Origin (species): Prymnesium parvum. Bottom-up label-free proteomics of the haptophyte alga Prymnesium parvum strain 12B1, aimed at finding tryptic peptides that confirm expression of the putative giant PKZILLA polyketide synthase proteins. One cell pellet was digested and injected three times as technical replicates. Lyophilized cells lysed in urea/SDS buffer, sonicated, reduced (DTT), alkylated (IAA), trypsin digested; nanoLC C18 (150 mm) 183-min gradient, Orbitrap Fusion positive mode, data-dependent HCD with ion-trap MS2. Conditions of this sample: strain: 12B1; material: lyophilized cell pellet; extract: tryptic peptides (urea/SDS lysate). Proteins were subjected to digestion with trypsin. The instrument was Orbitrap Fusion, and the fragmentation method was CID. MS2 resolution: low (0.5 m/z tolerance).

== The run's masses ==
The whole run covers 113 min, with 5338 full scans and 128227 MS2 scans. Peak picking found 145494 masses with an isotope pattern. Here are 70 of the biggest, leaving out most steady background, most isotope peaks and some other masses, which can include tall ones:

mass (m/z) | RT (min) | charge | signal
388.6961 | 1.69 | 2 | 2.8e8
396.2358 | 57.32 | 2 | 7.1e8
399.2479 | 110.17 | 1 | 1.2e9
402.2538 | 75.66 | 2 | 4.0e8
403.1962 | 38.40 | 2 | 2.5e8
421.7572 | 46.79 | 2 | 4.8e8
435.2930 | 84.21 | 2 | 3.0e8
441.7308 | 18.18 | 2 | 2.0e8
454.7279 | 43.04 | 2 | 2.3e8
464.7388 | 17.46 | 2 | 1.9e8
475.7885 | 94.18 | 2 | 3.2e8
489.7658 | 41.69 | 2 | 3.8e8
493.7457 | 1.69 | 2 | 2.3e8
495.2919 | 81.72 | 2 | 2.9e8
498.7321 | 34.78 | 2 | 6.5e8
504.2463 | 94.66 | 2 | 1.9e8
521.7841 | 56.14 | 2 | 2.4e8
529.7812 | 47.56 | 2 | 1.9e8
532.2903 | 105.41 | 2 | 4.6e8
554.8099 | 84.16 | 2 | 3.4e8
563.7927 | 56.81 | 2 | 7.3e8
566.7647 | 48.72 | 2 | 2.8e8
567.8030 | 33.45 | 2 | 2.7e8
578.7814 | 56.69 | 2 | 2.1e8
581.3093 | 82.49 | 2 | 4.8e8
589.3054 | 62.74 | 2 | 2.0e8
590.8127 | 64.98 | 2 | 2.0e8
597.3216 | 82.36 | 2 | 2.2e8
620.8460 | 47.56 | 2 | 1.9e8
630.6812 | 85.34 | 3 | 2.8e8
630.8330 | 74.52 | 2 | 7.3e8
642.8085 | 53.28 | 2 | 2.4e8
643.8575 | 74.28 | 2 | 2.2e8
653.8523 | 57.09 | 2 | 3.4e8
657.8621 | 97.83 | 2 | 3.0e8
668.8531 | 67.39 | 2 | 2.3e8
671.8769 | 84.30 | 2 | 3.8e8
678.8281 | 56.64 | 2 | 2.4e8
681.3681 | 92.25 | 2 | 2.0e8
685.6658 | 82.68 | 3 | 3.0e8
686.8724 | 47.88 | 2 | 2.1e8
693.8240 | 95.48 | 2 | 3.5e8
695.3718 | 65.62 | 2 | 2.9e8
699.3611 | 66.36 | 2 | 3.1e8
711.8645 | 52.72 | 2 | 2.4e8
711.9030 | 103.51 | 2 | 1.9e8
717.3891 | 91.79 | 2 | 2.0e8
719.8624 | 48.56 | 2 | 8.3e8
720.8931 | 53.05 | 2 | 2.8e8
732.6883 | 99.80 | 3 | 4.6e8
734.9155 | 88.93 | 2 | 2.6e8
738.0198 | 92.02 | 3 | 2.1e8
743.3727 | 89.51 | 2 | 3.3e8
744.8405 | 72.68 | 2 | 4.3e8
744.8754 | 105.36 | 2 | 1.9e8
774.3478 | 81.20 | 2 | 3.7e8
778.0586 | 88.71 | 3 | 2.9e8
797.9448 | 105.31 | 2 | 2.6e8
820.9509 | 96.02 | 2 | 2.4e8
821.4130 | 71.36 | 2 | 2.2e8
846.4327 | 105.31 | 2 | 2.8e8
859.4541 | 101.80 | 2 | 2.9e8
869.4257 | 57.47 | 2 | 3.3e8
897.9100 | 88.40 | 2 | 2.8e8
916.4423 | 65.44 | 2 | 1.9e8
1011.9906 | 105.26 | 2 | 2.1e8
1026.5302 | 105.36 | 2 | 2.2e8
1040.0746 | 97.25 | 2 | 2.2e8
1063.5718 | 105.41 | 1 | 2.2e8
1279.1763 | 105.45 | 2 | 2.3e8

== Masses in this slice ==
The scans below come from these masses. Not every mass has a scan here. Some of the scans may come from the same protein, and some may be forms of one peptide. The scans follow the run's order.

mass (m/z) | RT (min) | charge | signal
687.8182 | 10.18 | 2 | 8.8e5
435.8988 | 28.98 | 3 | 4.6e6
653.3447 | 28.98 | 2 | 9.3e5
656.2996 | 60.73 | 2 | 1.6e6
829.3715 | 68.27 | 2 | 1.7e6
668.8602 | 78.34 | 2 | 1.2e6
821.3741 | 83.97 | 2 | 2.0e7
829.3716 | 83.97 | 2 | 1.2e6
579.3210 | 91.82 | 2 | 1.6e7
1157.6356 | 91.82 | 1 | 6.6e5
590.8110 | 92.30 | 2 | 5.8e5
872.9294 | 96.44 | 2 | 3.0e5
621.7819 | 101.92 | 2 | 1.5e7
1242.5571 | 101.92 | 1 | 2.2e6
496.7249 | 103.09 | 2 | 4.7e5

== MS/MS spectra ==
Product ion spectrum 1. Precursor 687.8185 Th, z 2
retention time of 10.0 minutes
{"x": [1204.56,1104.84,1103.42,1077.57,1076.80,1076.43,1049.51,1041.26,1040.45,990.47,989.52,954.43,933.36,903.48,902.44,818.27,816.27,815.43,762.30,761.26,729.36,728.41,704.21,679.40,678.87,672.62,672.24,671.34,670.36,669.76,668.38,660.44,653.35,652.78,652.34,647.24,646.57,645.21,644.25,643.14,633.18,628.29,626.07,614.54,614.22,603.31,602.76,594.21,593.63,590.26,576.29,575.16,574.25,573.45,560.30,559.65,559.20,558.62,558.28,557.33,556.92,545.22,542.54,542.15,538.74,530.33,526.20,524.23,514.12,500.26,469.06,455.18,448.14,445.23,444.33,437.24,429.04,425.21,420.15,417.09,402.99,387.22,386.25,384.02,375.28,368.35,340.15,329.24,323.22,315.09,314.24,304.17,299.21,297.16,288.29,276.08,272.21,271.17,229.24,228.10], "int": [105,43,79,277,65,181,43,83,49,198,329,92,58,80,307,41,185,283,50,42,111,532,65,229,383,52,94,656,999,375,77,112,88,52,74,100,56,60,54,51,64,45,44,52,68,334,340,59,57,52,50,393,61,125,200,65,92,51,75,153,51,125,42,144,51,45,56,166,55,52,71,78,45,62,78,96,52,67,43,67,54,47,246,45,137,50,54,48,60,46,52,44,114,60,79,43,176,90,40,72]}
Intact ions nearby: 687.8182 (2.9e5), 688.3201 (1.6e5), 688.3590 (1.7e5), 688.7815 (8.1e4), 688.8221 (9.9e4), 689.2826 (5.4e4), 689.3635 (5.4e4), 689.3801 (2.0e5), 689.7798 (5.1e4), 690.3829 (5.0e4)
Rank 1: AVGASSSSGGGGGGGGPR
Est. probability: 0.99
From: ribose-phosphate diphosphokinase (AB1Y20_003267, A0AB34JD79)
Identified fragments: {"671.34": "y9", "728.41": "y10", "678.87": "p-H2O^2", "602.76": "y16^2", "989.52": "y13", "902.44": "y12", "815.43": "y11", "386.25": "b5 or y4", "560.30": "b7", "990.47": "y13 M+1", "816.27": "y11 M+1", "1076.43": "y14", "272.21": "y2", "557.33": "y7", "542.15": "b7-H2O", "299.21": "b4", "729.36": "y10 M+1", "1204.56": "y16", "647.24": "b8", "672.24": "y9 M+1", "271.17": "a4", "653.35": "y9-H2O", "903.48": "y12 M+1", "1103.42": "b16", "455.18": "b6-H2O", "558.28": "y7 M+1", "228.10": "b3", "500.26": "y6", "329.24": "y3"}

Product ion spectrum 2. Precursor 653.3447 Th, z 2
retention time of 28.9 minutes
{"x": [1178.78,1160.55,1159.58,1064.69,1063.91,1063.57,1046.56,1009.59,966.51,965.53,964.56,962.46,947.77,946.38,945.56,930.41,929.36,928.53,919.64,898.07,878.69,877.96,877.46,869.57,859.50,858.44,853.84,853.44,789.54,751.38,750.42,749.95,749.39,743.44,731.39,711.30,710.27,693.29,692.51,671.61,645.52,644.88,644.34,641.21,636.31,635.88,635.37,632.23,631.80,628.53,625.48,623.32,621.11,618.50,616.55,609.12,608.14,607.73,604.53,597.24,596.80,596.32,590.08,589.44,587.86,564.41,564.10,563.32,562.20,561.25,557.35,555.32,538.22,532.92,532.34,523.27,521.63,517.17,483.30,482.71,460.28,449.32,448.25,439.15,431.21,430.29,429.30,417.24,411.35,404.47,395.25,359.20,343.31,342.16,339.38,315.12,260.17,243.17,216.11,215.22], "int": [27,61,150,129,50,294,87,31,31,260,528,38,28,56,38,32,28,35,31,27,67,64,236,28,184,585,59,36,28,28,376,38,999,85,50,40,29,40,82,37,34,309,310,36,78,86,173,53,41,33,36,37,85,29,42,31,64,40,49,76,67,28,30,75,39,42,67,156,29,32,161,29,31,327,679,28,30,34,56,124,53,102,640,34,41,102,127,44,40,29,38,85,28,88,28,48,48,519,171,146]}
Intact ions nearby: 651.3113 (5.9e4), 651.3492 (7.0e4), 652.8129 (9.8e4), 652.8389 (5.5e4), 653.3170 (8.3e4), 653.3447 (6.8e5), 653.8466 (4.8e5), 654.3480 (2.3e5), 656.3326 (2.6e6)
Rank 1: LEVSKGEDSTLK
Est. probability: 0.99
From: START domain-containing protein (AB1Y20_020435, A0AB34JXC6)
Identified fragments: {"749.39": "y7", "532.34": "y10^2", "448.25": "y4", "858.44": "b8", "964.56": "y9", "243.17": "b2", "644.34": "p-H2O^2", "1063.57": "y10", "965.53": "y9 M+1", "877.46": "y8", "557.35": "b5", "563.32": "y5", "1159.58": "b11", "215.22": "a2", "429.30": "b4", "482.71": "y9^2", "449.32": "y4 M+1", "342.16": "b3", "1046.56": "b10", "743.44": "b7", "692.51": "y6", "1160.55": "b11 M+1", "731.39": "y7-H2O", "260.17": "y2", "945.56": "b9", "928.53": "b9-NH3", "596.32": "b6-H2O"}

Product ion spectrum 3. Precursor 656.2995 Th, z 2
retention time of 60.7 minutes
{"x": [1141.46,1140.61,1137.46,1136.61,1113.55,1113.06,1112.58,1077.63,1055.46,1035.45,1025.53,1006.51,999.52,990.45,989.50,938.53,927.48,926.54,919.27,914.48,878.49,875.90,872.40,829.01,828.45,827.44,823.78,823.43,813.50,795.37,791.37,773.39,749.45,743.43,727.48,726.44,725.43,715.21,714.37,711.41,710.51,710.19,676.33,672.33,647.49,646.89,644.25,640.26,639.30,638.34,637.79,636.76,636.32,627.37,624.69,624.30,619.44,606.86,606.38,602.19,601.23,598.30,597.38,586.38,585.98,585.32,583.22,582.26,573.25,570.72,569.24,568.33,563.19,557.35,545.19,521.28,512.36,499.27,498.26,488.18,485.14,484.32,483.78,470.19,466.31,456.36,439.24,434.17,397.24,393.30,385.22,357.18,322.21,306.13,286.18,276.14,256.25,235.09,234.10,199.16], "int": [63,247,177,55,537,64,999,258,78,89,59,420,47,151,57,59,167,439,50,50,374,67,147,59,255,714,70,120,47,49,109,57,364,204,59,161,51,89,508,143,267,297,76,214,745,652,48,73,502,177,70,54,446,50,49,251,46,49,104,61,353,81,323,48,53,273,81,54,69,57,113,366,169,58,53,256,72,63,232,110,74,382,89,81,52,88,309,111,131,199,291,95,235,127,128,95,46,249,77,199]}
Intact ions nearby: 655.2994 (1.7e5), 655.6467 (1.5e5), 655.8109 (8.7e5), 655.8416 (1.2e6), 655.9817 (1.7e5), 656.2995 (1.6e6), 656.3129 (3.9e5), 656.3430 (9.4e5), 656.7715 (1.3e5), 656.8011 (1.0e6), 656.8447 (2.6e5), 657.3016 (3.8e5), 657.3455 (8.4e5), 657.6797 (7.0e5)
Rank 1: M[+15.9949]SAQELDQAFR
Est. probability: 0.99
From: START domain-containing protein (AB1Y20_020435, A0AB34JXC6)
Identified fragments: {"647.49": "p-H2O^2", "636.32": "y5", "1006.51": "y8", "878.49": "y7", "749.45": "y6", "1077.63": "y9", "521.28": "y4", "235.09": "b2", "322.21": "y2", "393.30": "y3", "1137.46": "b10", "563.19": "b5", "990.45": "b9", "306.13": "b3", "434.17": "b4", "791.37": "b7", "676.33": "b6", "989.50": "y8-NH3", "773.39": "b7-H2O", "545.19": "b5-H2O", "919.27": "b8"}

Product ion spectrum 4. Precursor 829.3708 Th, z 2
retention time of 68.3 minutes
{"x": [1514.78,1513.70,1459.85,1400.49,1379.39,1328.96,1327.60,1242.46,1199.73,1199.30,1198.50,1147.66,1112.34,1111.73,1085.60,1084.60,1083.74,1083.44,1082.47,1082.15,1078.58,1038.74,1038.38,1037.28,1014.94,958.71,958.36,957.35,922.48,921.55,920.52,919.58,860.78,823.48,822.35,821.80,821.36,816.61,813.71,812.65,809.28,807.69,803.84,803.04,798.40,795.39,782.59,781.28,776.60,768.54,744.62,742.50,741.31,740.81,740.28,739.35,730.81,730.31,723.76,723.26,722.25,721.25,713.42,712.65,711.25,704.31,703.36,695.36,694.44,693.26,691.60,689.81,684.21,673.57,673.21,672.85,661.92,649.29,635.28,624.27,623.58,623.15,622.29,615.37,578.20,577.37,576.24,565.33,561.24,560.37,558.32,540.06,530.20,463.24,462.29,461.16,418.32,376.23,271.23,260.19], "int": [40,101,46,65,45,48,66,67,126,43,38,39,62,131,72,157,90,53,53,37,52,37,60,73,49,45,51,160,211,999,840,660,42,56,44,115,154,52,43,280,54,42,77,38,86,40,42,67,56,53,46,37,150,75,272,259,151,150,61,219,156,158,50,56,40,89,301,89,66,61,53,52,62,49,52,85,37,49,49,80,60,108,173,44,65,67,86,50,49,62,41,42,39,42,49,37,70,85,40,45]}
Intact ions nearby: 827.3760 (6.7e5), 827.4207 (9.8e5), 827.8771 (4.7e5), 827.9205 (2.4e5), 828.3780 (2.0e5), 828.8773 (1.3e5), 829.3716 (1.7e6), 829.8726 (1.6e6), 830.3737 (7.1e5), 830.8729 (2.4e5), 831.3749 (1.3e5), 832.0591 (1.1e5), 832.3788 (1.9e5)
Rank 1: VTMEDYPEAGM[+15.9949]SALK
Est. probability: 0.90
From: START domain-containing protein (AB1Y20_020435, A0AB34JXC6)
Identified fragments: {"919.58": "y9", "739.35": "b6", "622.29": "y6", "721.25": "b6-H2O", "821.36": "p-NH3^2", "576.24": "b5", "418.32": "y4", "1327.60": "b12", "693.26": "y7", "1082.47": "y10", "565.33": "y5", "260.19": "y2", "558.32": "b5-H2O", "711.25": "a6", "461.16": "b4"}

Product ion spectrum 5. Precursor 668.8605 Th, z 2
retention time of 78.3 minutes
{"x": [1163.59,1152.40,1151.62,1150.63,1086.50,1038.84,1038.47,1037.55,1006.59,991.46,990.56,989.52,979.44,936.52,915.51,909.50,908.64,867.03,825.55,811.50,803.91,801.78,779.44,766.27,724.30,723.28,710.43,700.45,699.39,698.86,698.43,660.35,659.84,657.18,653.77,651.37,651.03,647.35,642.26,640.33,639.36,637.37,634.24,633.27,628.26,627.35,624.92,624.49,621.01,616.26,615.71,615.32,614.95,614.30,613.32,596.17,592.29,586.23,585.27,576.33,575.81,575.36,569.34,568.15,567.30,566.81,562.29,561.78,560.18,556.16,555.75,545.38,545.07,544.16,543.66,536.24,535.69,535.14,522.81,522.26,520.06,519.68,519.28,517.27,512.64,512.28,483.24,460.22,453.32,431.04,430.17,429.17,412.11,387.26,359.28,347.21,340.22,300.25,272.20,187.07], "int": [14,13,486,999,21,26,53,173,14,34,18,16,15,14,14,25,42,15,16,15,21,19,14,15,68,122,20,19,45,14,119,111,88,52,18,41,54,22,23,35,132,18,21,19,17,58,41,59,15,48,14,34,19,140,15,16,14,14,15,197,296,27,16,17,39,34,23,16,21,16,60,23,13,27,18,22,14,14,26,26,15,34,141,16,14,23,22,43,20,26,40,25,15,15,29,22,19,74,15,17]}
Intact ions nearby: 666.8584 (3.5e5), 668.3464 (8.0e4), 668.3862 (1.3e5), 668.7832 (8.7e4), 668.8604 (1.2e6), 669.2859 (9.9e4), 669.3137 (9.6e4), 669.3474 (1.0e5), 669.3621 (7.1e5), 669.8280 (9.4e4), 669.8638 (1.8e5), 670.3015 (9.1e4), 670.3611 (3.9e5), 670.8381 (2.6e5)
Rank 1: RQNIDAPIELPA
Est. probability: 0.99
From: ER lumen protein-retaining receptor (AB1Y20_012148, A0AB34INJ6)
Identified fragments: {"1150.63": "b10", "1151.62": "b10 M+1", "575.81": "b10^2", "1037.55": "b9", "519.28": "b9^2", "639.36": "y6", "698.43": "b6", "659.84": "p-H2O^2", "300.25": "y3", "627.35": "b5", "1038.47": "b9 M+1", "908.64": "b8", "640.33": "y6 M+1", "429.17": "y4", "909.50": "b8 M+1", "512.28": "b4", "628.26": "b5 M+1"}

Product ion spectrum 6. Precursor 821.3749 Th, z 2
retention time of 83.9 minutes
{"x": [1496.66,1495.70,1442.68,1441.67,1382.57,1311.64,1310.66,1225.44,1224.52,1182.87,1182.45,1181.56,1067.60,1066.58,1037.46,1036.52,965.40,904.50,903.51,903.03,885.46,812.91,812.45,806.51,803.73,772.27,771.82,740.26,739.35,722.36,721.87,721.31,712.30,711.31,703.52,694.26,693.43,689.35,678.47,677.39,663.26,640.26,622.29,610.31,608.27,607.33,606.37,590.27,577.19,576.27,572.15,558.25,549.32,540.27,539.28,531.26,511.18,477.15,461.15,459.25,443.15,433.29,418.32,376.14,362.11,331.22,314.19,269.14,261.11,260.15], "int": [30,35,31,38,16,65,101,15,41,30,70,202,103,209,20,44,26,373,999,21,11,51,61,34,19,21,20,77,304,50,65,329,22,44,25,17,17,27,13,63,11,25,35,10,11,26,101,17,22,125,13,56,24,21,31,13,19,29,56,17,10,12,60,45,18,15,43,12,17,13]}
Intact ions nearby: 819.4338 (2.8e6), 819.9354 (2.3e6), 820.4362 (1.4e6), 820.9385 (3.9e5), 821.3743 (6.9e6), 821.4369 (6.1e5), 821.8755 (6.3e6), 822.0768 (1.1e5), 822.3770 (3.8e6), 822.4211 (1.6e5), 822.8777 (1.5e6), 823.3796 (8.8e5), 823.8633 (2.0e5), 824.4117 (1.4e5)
Relative to scan 4, this peptide measures about 15.99 Da lighter. Recurring here: scan 4's b4, b5, b6 and y4. Shifted by that mass: scan 4's y5 to 549.32, y6 to 606.37, y7 to 677.39, y9 to 903.51, y10 to 1066.58.
Rank 1: VTMEDYPEAGMSALK
Est. probability: 0.99
From: START domain-containing protein (AB1Y20_020435, A0AB34JXC6)
Identified fragments: {"903.51": "y9", "904.50": "y9 M+1", "721.31": "b6-H2O or y13^2", "739.35": "b6", "1066.58": "y10", "1181.56": "y11", "576.27": "b5", "1067.60": "y10 M+1", "1310.66": "y12", "606.37": "y6", "740.26": "b6 M+1", "1182.45": "y11 M+1", "677.39": "y7", "812.45": "p-H2O^2", "418.32": "y4", "558.25": "b5-H2O", "461.15": "b4", "1036.52": "b9", "711.31": "a6", "314.19": "b3-H2O", "1224.52": "b11", "1441.67": "y13", "1495.70": "b14", "806.51": "y8", "1442.68": "y13 M+1", "1496.66": "b14 M+1", "965.40": "b8", "607.33": "y6 M+1", "549.32": "y5", "577.19": "b5 M+1", "1037.46": "b9 M+1", "1382.57": "b13", "1225.44": "b11 M+1", "678.47": "y7 M+1", "885.46": "y9-H2O"}

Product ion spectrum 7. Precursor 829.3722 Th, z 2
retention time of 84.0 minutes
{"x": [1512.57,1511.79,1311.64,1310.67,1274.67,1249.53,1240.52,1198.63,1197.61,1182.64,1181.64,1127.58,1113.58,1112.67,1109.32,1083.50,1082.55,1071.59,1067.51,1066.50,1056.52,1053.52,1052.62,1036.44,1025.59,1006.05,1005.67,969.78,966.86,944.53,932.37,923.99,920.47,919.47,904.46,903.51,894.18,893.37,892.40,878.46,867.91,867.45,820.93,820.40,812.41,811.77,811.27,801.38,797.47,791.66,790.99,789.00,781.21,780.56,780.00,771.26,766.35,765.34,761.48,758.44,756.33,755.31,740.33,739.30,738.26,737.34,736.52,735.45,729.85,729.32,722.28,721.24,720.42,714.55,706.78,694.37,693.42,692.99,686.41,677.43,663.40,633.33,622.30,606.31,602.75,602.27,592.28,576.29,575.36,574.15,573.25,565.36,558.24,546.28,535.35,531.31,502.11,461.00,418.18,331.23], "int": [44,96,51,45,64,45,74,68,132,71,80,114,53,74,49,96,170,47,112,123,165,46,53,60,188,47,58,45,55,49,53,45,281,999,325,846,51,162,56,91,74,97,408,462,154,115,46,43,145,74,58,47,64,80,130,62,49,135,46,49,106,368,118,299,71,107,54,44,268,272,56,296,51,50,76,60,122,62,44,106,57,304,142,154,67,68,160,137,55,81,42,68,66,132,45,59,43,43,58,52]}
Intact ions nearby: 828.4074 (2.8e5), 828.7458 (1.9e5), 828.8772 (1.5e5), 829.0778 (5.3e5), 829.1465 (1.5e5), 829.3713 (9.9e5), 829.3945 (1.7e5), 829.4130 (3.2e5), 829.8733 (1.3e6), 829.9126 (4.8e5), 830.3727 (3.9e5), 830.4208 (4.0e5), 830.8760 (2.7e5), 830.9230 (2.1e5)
Same precursor as scan 4, but 16 min later. The peaks in common include that scan's b5, b6, y4, y5, y6, y7, y9 and y10.
Rank 1: VTMEDYPEAGM[+15.9949]SALK
Est. probability: 0.75
Runners-up: VTM[+15.9949]EDYPEAGMSALK, probability 0.20
Localization is not certain.
From: START domain-containing protein (AB1Y20_020435, A0AB34JXC6)
Identified fragments, assuming the first: {"919.47": "y9", "820.40": "p-H2O^2", "739.30": "b6", "721.24": "b6-H2O", "920.47": "y9 M+1", "729.32": "y13^2", "1082.55": "y10", "622.30": "y6", "576.29": "b5", "1197.61": "y11", "780.00": "y14^2", "693.42": "y7", "740.33": "b6 M+1", "1511.79": "b14", "1083.50": "y10 M+1", "1240.52": "b11", "1198.63": "y11 M+1", "565.36": "y5", "558.24": "b5-H2O", "694.37": "y7 M+1", "1036.44": "b9", "418.18": "y4", "331.23": "y3"}

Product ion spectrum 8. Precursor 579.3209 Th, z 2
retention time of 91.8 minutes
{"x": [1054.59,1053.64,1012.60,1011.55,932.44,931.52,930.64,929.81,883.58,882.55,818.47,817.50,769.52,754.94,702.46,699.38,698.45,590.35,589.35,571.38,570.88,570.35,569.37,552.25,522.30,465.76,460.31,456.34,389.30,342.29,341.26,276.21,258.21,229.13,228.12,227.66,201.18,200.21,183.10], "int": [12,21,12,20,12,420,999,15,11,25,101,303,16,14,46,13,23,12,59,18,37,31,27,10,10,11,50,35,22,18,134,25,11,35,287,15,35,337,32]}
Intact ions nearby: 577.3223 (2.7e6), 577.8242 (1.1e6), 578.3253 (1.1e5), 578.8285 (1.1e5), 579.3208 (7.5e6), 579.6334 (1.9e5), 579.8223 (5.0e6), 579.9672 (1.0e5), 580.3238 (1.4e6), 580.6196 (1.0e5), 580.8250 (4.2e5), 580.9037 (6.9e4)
Rank 1: NIIDLEALEK
Est. probability: 0.99
From: UDP-glucose 6-dehydrogenase (AB1Y20_001704, A0AB34K8I3)
Identified fragments: {"930.64": "y8", "931.52": "y8 M+1", "200.21": "a2", "817.50": "y7", "228.12": "b2", "341.26": "b3", "818.47": "y7 M+1", "589.35": "y5", "460.31": "y4", "702.46": "y6", "456.34": "b4", "570.35": "p-H2O^2", "569.37": "b5", "882.55": "b8", "276.21": "y2", "698.45": "b6", "389.30": "y3", "1011.55": "b9", "699.38": "b6 M+1", "590.35": "y5 M+1", "1012.60": "b9 M+1", "883.58": "b8 M+1"}

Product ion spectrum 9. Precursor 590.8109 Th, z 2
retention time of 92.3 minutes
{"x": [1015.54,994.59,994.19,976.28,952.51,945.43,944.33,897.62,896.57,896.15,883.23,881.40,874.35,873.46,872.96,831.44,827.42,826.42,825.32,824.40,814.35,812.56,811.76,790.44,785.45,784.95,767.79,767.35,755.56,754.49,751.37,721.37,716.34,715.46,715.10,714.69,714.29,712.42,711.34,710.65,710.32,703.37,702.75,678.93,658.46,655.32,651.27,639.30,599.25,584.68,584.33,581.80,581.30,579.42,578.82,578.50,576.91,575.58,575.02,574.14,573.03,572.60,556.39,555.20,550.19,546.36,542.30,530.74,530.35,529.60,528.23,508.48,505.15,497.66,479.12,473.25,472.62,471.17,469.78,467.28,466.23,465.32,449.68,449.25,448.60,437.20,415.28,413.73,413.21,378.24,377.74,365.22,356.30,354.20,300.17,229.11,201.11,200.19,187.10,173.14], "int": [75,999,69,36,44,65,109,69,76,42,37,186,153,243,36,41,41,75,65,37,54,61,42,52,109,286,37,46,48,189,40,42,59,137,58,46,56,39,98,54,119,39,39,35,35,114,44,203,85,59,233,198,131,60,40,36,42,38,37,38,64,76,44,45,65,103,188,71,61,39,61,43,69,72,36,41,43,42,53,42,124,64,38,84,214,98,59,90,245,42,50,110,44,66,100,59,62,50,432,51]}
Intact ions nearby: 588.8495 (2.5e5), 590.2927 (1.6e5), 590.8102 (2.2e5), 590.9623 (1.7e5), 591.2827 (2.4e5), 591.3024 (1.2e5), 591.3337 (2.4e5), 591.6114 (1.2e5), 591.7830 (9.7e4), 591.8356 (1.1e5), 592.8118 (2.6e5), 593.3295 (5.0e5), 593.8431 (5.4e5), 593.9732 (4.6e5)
Relative to scan 5, this peptide measures about 156.10 Da lighter. Shared peaks include scan 5's y3. Shifted by that mass: that scan's b5 to 471.17 (b4 here), b9 to 881.40 (b8 here), b10 to 994.59 (b9 here).
Rank 1: QNIDAPIELPA
Est. probability: 0.98
From: ER lumen protein-retaining receptor (AB1Y20_012148, A0AB34INJ6)
Identified fragments: {"994.59": "b9", "187.10": "y2", "639.30": "b6 or y6", "581.80": "p-H2O^2", "542.30": "y5", "881.40": "b8", "710.32": "y7", "300.17": "y3", "825.32": "y8", "471.17": "b4"}

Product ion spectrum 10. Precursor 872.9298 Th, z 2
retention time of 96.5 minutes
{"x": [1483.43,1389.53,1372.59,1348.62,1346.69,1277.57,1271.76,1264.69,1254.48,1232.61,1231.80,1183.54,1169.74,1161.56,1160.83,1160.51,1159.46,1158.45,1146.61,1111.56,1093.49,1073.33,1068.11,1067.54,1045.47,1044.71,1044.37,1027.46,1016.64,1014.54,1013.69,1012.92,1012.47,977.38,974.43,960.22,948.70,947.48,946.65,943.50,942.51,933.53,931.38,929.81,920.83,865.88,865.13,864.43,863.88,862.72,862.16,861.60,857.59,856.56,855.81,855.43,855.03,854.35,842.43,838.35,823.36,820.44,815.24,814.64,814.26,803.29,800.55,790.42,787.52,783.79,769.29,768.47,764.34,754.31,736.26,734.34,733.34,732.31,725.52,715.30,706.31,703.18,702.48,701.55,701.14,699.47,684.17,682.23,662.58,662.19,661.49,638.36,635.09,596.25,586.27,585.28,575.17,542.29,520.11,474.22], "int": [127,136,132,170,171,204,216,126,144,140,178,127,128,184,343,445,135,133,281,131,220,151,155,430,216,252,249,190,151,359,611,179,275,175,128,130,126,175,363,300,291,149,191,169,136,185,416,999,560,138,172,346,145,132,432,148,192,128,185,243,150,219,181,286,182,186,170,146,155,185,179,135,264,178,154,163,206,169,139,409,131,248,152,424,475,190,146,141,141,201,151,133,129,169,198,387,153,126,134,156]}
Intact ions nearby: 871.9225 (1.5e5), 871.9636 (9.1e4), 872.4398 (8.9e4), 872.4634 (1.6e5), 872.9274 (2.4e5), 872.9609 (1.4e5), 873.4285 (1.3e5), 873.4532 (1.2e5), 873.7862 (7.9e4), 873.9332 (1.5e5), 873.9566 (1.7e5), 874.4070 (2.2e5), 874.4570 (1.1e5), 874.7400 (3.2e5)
Rank 1: NGLNDAFAQINLDSPR
Est. probability: 0.99
From: Uncharacterized protein (AB1Y20_019077, A0AB34JTG0)
Identified fragments: {"1013.69": "y9", "863.88": "p-H2O^2", "701.14": "y6", "1160.51": "y10", "715.30": "b7-NH3", "585.28": "b6", "1014.54": "y9 M+1", "942.51": "y8", "814.64": "y7", "1044.71": "b10", "1271.76": "b12", "586.27": "b6 M+1", "931.38": "b9", "1027.46": "b10-NH3", "1231.80": "y11", "1346.69": "y12", "732.31": "b7", "474.22": "y4", "1232.61": "y11 M+1"}

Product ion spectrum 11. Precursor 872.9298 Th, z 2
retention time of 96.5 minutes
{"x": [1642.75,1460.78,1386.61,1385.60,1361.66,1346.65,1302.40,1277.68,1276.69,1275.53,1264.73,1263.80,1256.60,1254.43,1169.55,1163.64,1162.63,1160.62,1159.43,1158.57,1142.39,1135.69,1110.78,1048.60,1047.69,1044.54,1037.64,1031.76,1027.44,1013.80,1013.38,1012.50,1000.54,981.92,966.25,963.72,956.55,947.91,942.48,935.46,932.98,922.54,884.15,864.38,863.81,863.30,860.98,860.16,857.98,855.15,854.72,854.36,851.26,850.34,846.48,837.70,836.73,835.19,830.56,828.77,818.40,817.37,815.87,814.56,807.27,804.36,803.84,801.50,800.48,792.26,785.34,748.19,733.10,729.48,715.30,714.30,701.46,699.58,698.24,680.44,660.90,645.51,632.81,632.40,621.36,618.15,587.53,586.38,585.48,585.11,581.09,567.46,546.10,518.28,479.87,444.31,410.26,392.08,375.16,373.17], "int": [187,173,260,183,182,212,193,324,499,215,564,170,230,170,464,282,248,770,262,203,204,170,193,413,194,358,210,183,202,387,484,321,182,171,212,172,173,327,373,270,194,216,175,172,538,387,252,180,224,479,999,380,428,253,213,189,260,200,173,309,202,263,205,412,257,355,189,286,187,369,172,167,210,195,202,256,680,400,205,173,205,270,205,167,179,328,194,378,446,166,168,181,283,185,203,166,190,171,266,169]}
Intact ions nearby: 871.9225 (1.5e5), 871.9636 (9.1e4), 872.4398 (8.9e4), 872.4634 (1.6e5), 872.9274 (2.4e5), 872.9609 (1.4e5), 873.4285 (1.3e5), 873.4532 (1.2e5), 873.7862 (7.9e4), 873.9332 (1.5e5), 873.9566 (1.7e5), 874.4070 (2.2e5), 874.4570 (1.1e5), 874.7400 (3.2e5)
Same precursor as scan 10 and at about the same time. The peaks in common include that scan's b6, b10, y6, y7, y8, y9, y10 and y12.
Rank 1: NGLNDAFAQINLDSPR
Est. probability: 0.99
From: Uncharacterized protein (AB1Y20_019077, A0AB34JTG0)
Identified fragments: {"1160.62": "y10", "701.46": "y6", "863.81": "p-H2O^2", "1013.38": "y9", "585.48": "b6", "814.56": "y7", "942.48": "y8", "1044.54": "b10", "1386.61": "b13", "714.30": "b7-H2O", "1346.65": "y12", "1158.57": "b11", "1460.78": "y13", "785.34": "b8-H2O", "581.09": "y10^2"}

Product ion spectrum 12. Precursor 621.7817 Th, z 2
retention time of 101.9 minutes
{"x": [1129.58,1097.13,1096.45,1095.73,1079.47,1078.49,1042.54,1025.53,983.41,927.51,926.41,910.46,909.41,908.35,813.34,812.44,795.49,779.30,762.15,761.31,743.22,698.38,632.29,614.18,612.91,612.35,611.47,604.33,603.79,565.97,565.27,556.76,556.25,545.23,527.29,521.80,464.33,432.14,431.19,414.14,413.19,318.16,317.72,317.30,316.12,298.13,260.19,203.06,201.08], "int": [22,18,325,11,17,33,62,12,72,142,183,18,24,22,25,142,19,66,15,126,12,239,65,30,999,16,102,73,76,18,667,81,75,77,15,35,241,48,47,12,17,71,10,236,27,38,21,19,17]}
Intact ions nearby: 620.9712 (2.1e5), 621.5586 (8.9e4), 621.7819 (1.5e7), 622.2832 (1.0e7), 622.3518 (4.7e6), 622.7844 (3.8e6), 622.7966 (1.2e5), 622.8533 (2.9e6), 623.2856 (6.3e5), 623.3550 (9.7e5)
Rank 1: [+42.0106]-ASDDNSFFGLK
Est. probability: 0.99
From: START domain-containing protein (AB1Y20_020435, A0AB34JXC6)
Identified fragments: {"612.91": "p-H2O^2", "565.27": "y10^2", "1096.45": "b10", "464.33": "y4", "698.38": "y6", "317.30": "y3", "926.41": "b8", "812.44": "y7", "927.51": "y8", "761.31": "b7-H2O", "611.47": "y5", "545.23": "b5", "556.25": "y10-H2O^2", "604.33": "a6", "983.41": "b9", "779.30": "b7", "632.29": "b6", "1042.54": "y9", "431.19": "b4", "298.13": "b3-H2O", "521.80": "y9^2", "1078.49": "b10-H2O", "614.18": "b6-H2O", "316.12": "b3", "813.34": "y7 M+1", "1129.58": "y10", "908.35": "b8-H2O", "260.19": "y2", "413.19": "b4-H2O", "612.35": "y5 M+1", "762.15": "b7-H2O M+1"}

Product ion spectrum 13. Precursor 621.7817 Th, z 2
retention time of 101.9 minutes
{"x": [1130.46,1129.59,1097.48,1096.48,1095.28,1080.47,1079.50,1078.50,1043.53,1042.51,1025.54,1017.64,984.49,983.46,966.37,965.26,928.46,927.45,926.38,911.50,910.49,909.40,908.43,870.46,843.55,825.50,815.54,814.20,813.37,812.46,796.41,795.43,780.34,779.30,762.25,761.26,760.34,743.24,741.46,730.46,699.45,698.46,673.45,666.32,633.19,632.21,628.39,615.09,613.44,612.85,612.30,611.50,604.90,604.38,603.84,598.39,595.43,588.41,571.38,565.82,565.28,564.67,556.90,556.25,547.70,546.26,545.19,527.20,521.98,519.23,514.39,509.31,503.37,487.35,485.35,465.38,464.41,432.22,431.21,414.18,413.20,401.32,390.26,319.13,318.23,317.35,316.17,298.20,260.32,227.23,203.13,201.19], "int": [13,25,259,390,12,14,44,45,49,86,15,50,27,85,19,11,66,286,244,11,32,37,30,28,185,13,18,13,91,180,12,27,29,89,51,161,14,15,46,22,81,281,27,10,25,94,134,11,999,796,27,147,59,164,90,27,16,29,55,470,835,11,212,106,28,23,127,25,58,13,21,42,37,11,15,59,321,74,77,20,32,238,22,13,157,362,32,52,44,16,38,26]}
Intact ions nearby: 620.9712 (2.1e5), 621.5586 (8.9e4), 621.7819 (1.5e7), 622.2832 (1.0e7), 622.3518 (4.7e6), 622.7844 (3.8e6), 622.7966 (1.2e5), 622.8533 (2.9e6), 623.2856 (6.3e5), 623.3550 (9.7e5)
Same precursor as scan 12 and at about the same time. Recurring here: that scan's y3, y5, y6, y7, y8, y9, y10 and y10^2.
Rank 1: [+42.0106]-ASDDNSFFGLK
Est. probability: 0.99
From: START domain-containing protein (AB1Y20_020435, A0AB34JXC6)
Identified fragments: {"565.28": "y10^2", "612.85": "p-H2O^2", "1096.48": "b10", "317.35": "y3", "464.41": "y4 or y8^2", "927.45": "y8", "698.46": "y6", "1097.48": "b10 M+1", "926.38": "b8", "812.46": "y7", "761.26": "b7-H2O", "611.50": "y5", "545.19": "b5", "556.25": "y10-H2O^2", "632.21": "b6", "813.37": "y7 M+1", "779.30": "b7", "1042.51": "y9", "983.46": "b9", "699.45": "y6 M+1", "431.21": "b4", "928.46": "y8 M+1", "298.20": "b3-H2O", "1043.53": "y9 M+1", "1078.50": "b10-H2O", "260.32": "y2", "316.17": "b3", "413.20": "b4-H2O", "908.43": "b8-H2O", "780.34": "b7 M+1", "984.49": "b9 M+1", "795.43": "y7-NH3", "612.30": "y5 M+1", "201.19": "b2", "1129.59": "y10", "527.20": "b5-H2O", "633.19": "b6 M+1", "546.26": "b5 M+1", "1130.46": "y10 M+1", "796.41": "y7-NH3 M+1"}

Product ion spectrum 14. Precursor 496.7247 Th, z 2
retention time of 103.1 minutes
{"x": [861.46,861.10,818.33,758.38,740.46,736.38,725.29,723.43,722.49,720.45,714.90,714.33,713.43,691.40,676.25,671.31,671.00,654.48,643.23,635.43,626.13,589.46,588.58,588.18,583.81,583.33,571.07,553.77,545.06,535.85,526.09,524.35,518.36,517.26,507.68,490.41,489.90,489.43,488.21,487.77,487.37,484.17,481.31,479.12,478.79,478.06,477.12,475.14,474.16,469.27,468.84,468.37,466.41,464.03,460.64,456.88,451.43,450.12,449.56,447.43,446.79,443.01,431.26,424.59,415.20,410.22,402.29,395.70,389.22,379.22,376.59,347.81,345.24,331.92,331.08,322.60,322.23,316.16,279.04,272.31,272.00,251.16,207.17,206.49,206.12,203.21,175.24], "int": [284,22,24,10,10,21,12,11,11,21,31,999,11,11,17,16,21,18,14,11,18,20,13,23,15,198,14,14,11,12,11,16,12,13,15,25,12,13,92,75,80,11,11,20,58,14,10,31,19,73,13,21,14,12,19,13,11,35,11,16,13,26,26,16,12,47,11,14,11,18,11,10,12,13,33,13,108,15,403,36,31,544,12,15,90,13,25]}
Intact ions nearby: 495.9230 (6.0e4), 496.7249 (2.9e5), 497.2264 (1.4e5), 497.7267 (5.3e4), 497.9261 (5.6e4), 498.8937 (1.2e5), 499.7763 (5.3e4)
Rank 1: MFMNFFR
Est. probability: 0.99
From: ER lumen protein-retaining receptor (AB1Y20_012148, A0AB34INJ6)
Identified fragments: {"714.33": "y5", "251.16": "a2", "279.04": "b2", "861.46": "y6", "583.33": "y4", "322.23": "y2", "487.77": "p-H2O^2", "469.27": "y3", "410.22": "b3", "431.26": "y6^2", "175.24": "y1", "818.33": "b6"}

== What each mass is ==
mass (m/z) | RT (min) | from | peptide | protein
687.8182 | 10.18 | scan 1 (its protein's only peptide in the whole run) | AVGASSSSGGGGGGGGPR | ribose-phosphate diphosphokinase (A0AB34JD79) (rests on one peptide)
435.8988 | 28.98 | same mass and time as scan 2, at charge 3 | LEVSKGEDSTLK | START domain-containing protein (A0AB34JXC6)
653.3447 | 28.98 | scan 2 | LEVSKGEDSTLK | START domain-containing protein (A0AB34JXC6)
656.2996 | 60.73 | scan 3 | M[+15.9949]SAQELDQAFR | START domain-containing protein (A0AB34JXC6)
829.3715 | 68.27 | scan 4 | VTMEDYPEAGM[+15.9949]SALK | START domain-containing protein (A0AB34JXC6)
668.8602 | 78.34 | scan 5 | RQNIDAPIELPA | ER lumen protein-retaining receptor (A0AB34INJ6)
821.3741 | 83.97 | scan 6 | VTMEDYPEAGMSALK | START domain-containing protein (A0AB34JXC6)
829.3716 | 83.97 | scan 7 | VTMEDYPEAGM[+15.9949]SALK (site uncertain) | START domain-containing protein (A0AB34JXC6)
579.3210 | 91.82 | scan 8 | NIIDLEALEK | UDP-glucose 6-dehydrogenase (A0AB34K8I3)
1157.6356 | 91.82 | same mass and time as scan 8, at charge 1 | NIIDLEALEK | UDP-glucose 6-dehydrogenase (A0AB34K8I3)
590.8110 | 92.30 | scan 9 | QNIDAPIELPA | ER lumen protein-retaining receptor (A0AB34INJ6)
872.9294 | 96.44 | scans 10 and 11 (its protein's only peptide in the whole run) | NGLNDAFAQINLDSPR | Uncharacterized protein (A0AB34JTG0) (rests on one peptide)
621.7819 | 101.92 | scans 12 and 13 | [+42.0106]-ASDDNSFFGLK | START domain-containing protein (A0AB34JXC6)
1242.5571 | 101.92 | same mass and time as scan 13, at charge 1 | [+42.0106]-ASDDNSFFGLK | START domain-containing protein (A0AB34JXC6)
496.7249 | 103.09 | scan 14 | MFMNFFR | ER lumen protein-retaining receptor (A0AB34INJ6)

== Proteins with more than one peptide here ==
- Scans 2, 3, 4, 6, 7, 12 and 13: 4 peptides of START domain-containing protein (AB1Y20_020435, A0AB34JXC6). These scans cover residues 2-12, 35-45 and 71-97 of its 106 residues.
- Scans 5, 9 and 14: 3 peptides of ER lumen protein-retaining receptor (AB1Y20_012148, A0AB34INJ6). These scans cover residues 1-7 and 209-220 of its 220 residues.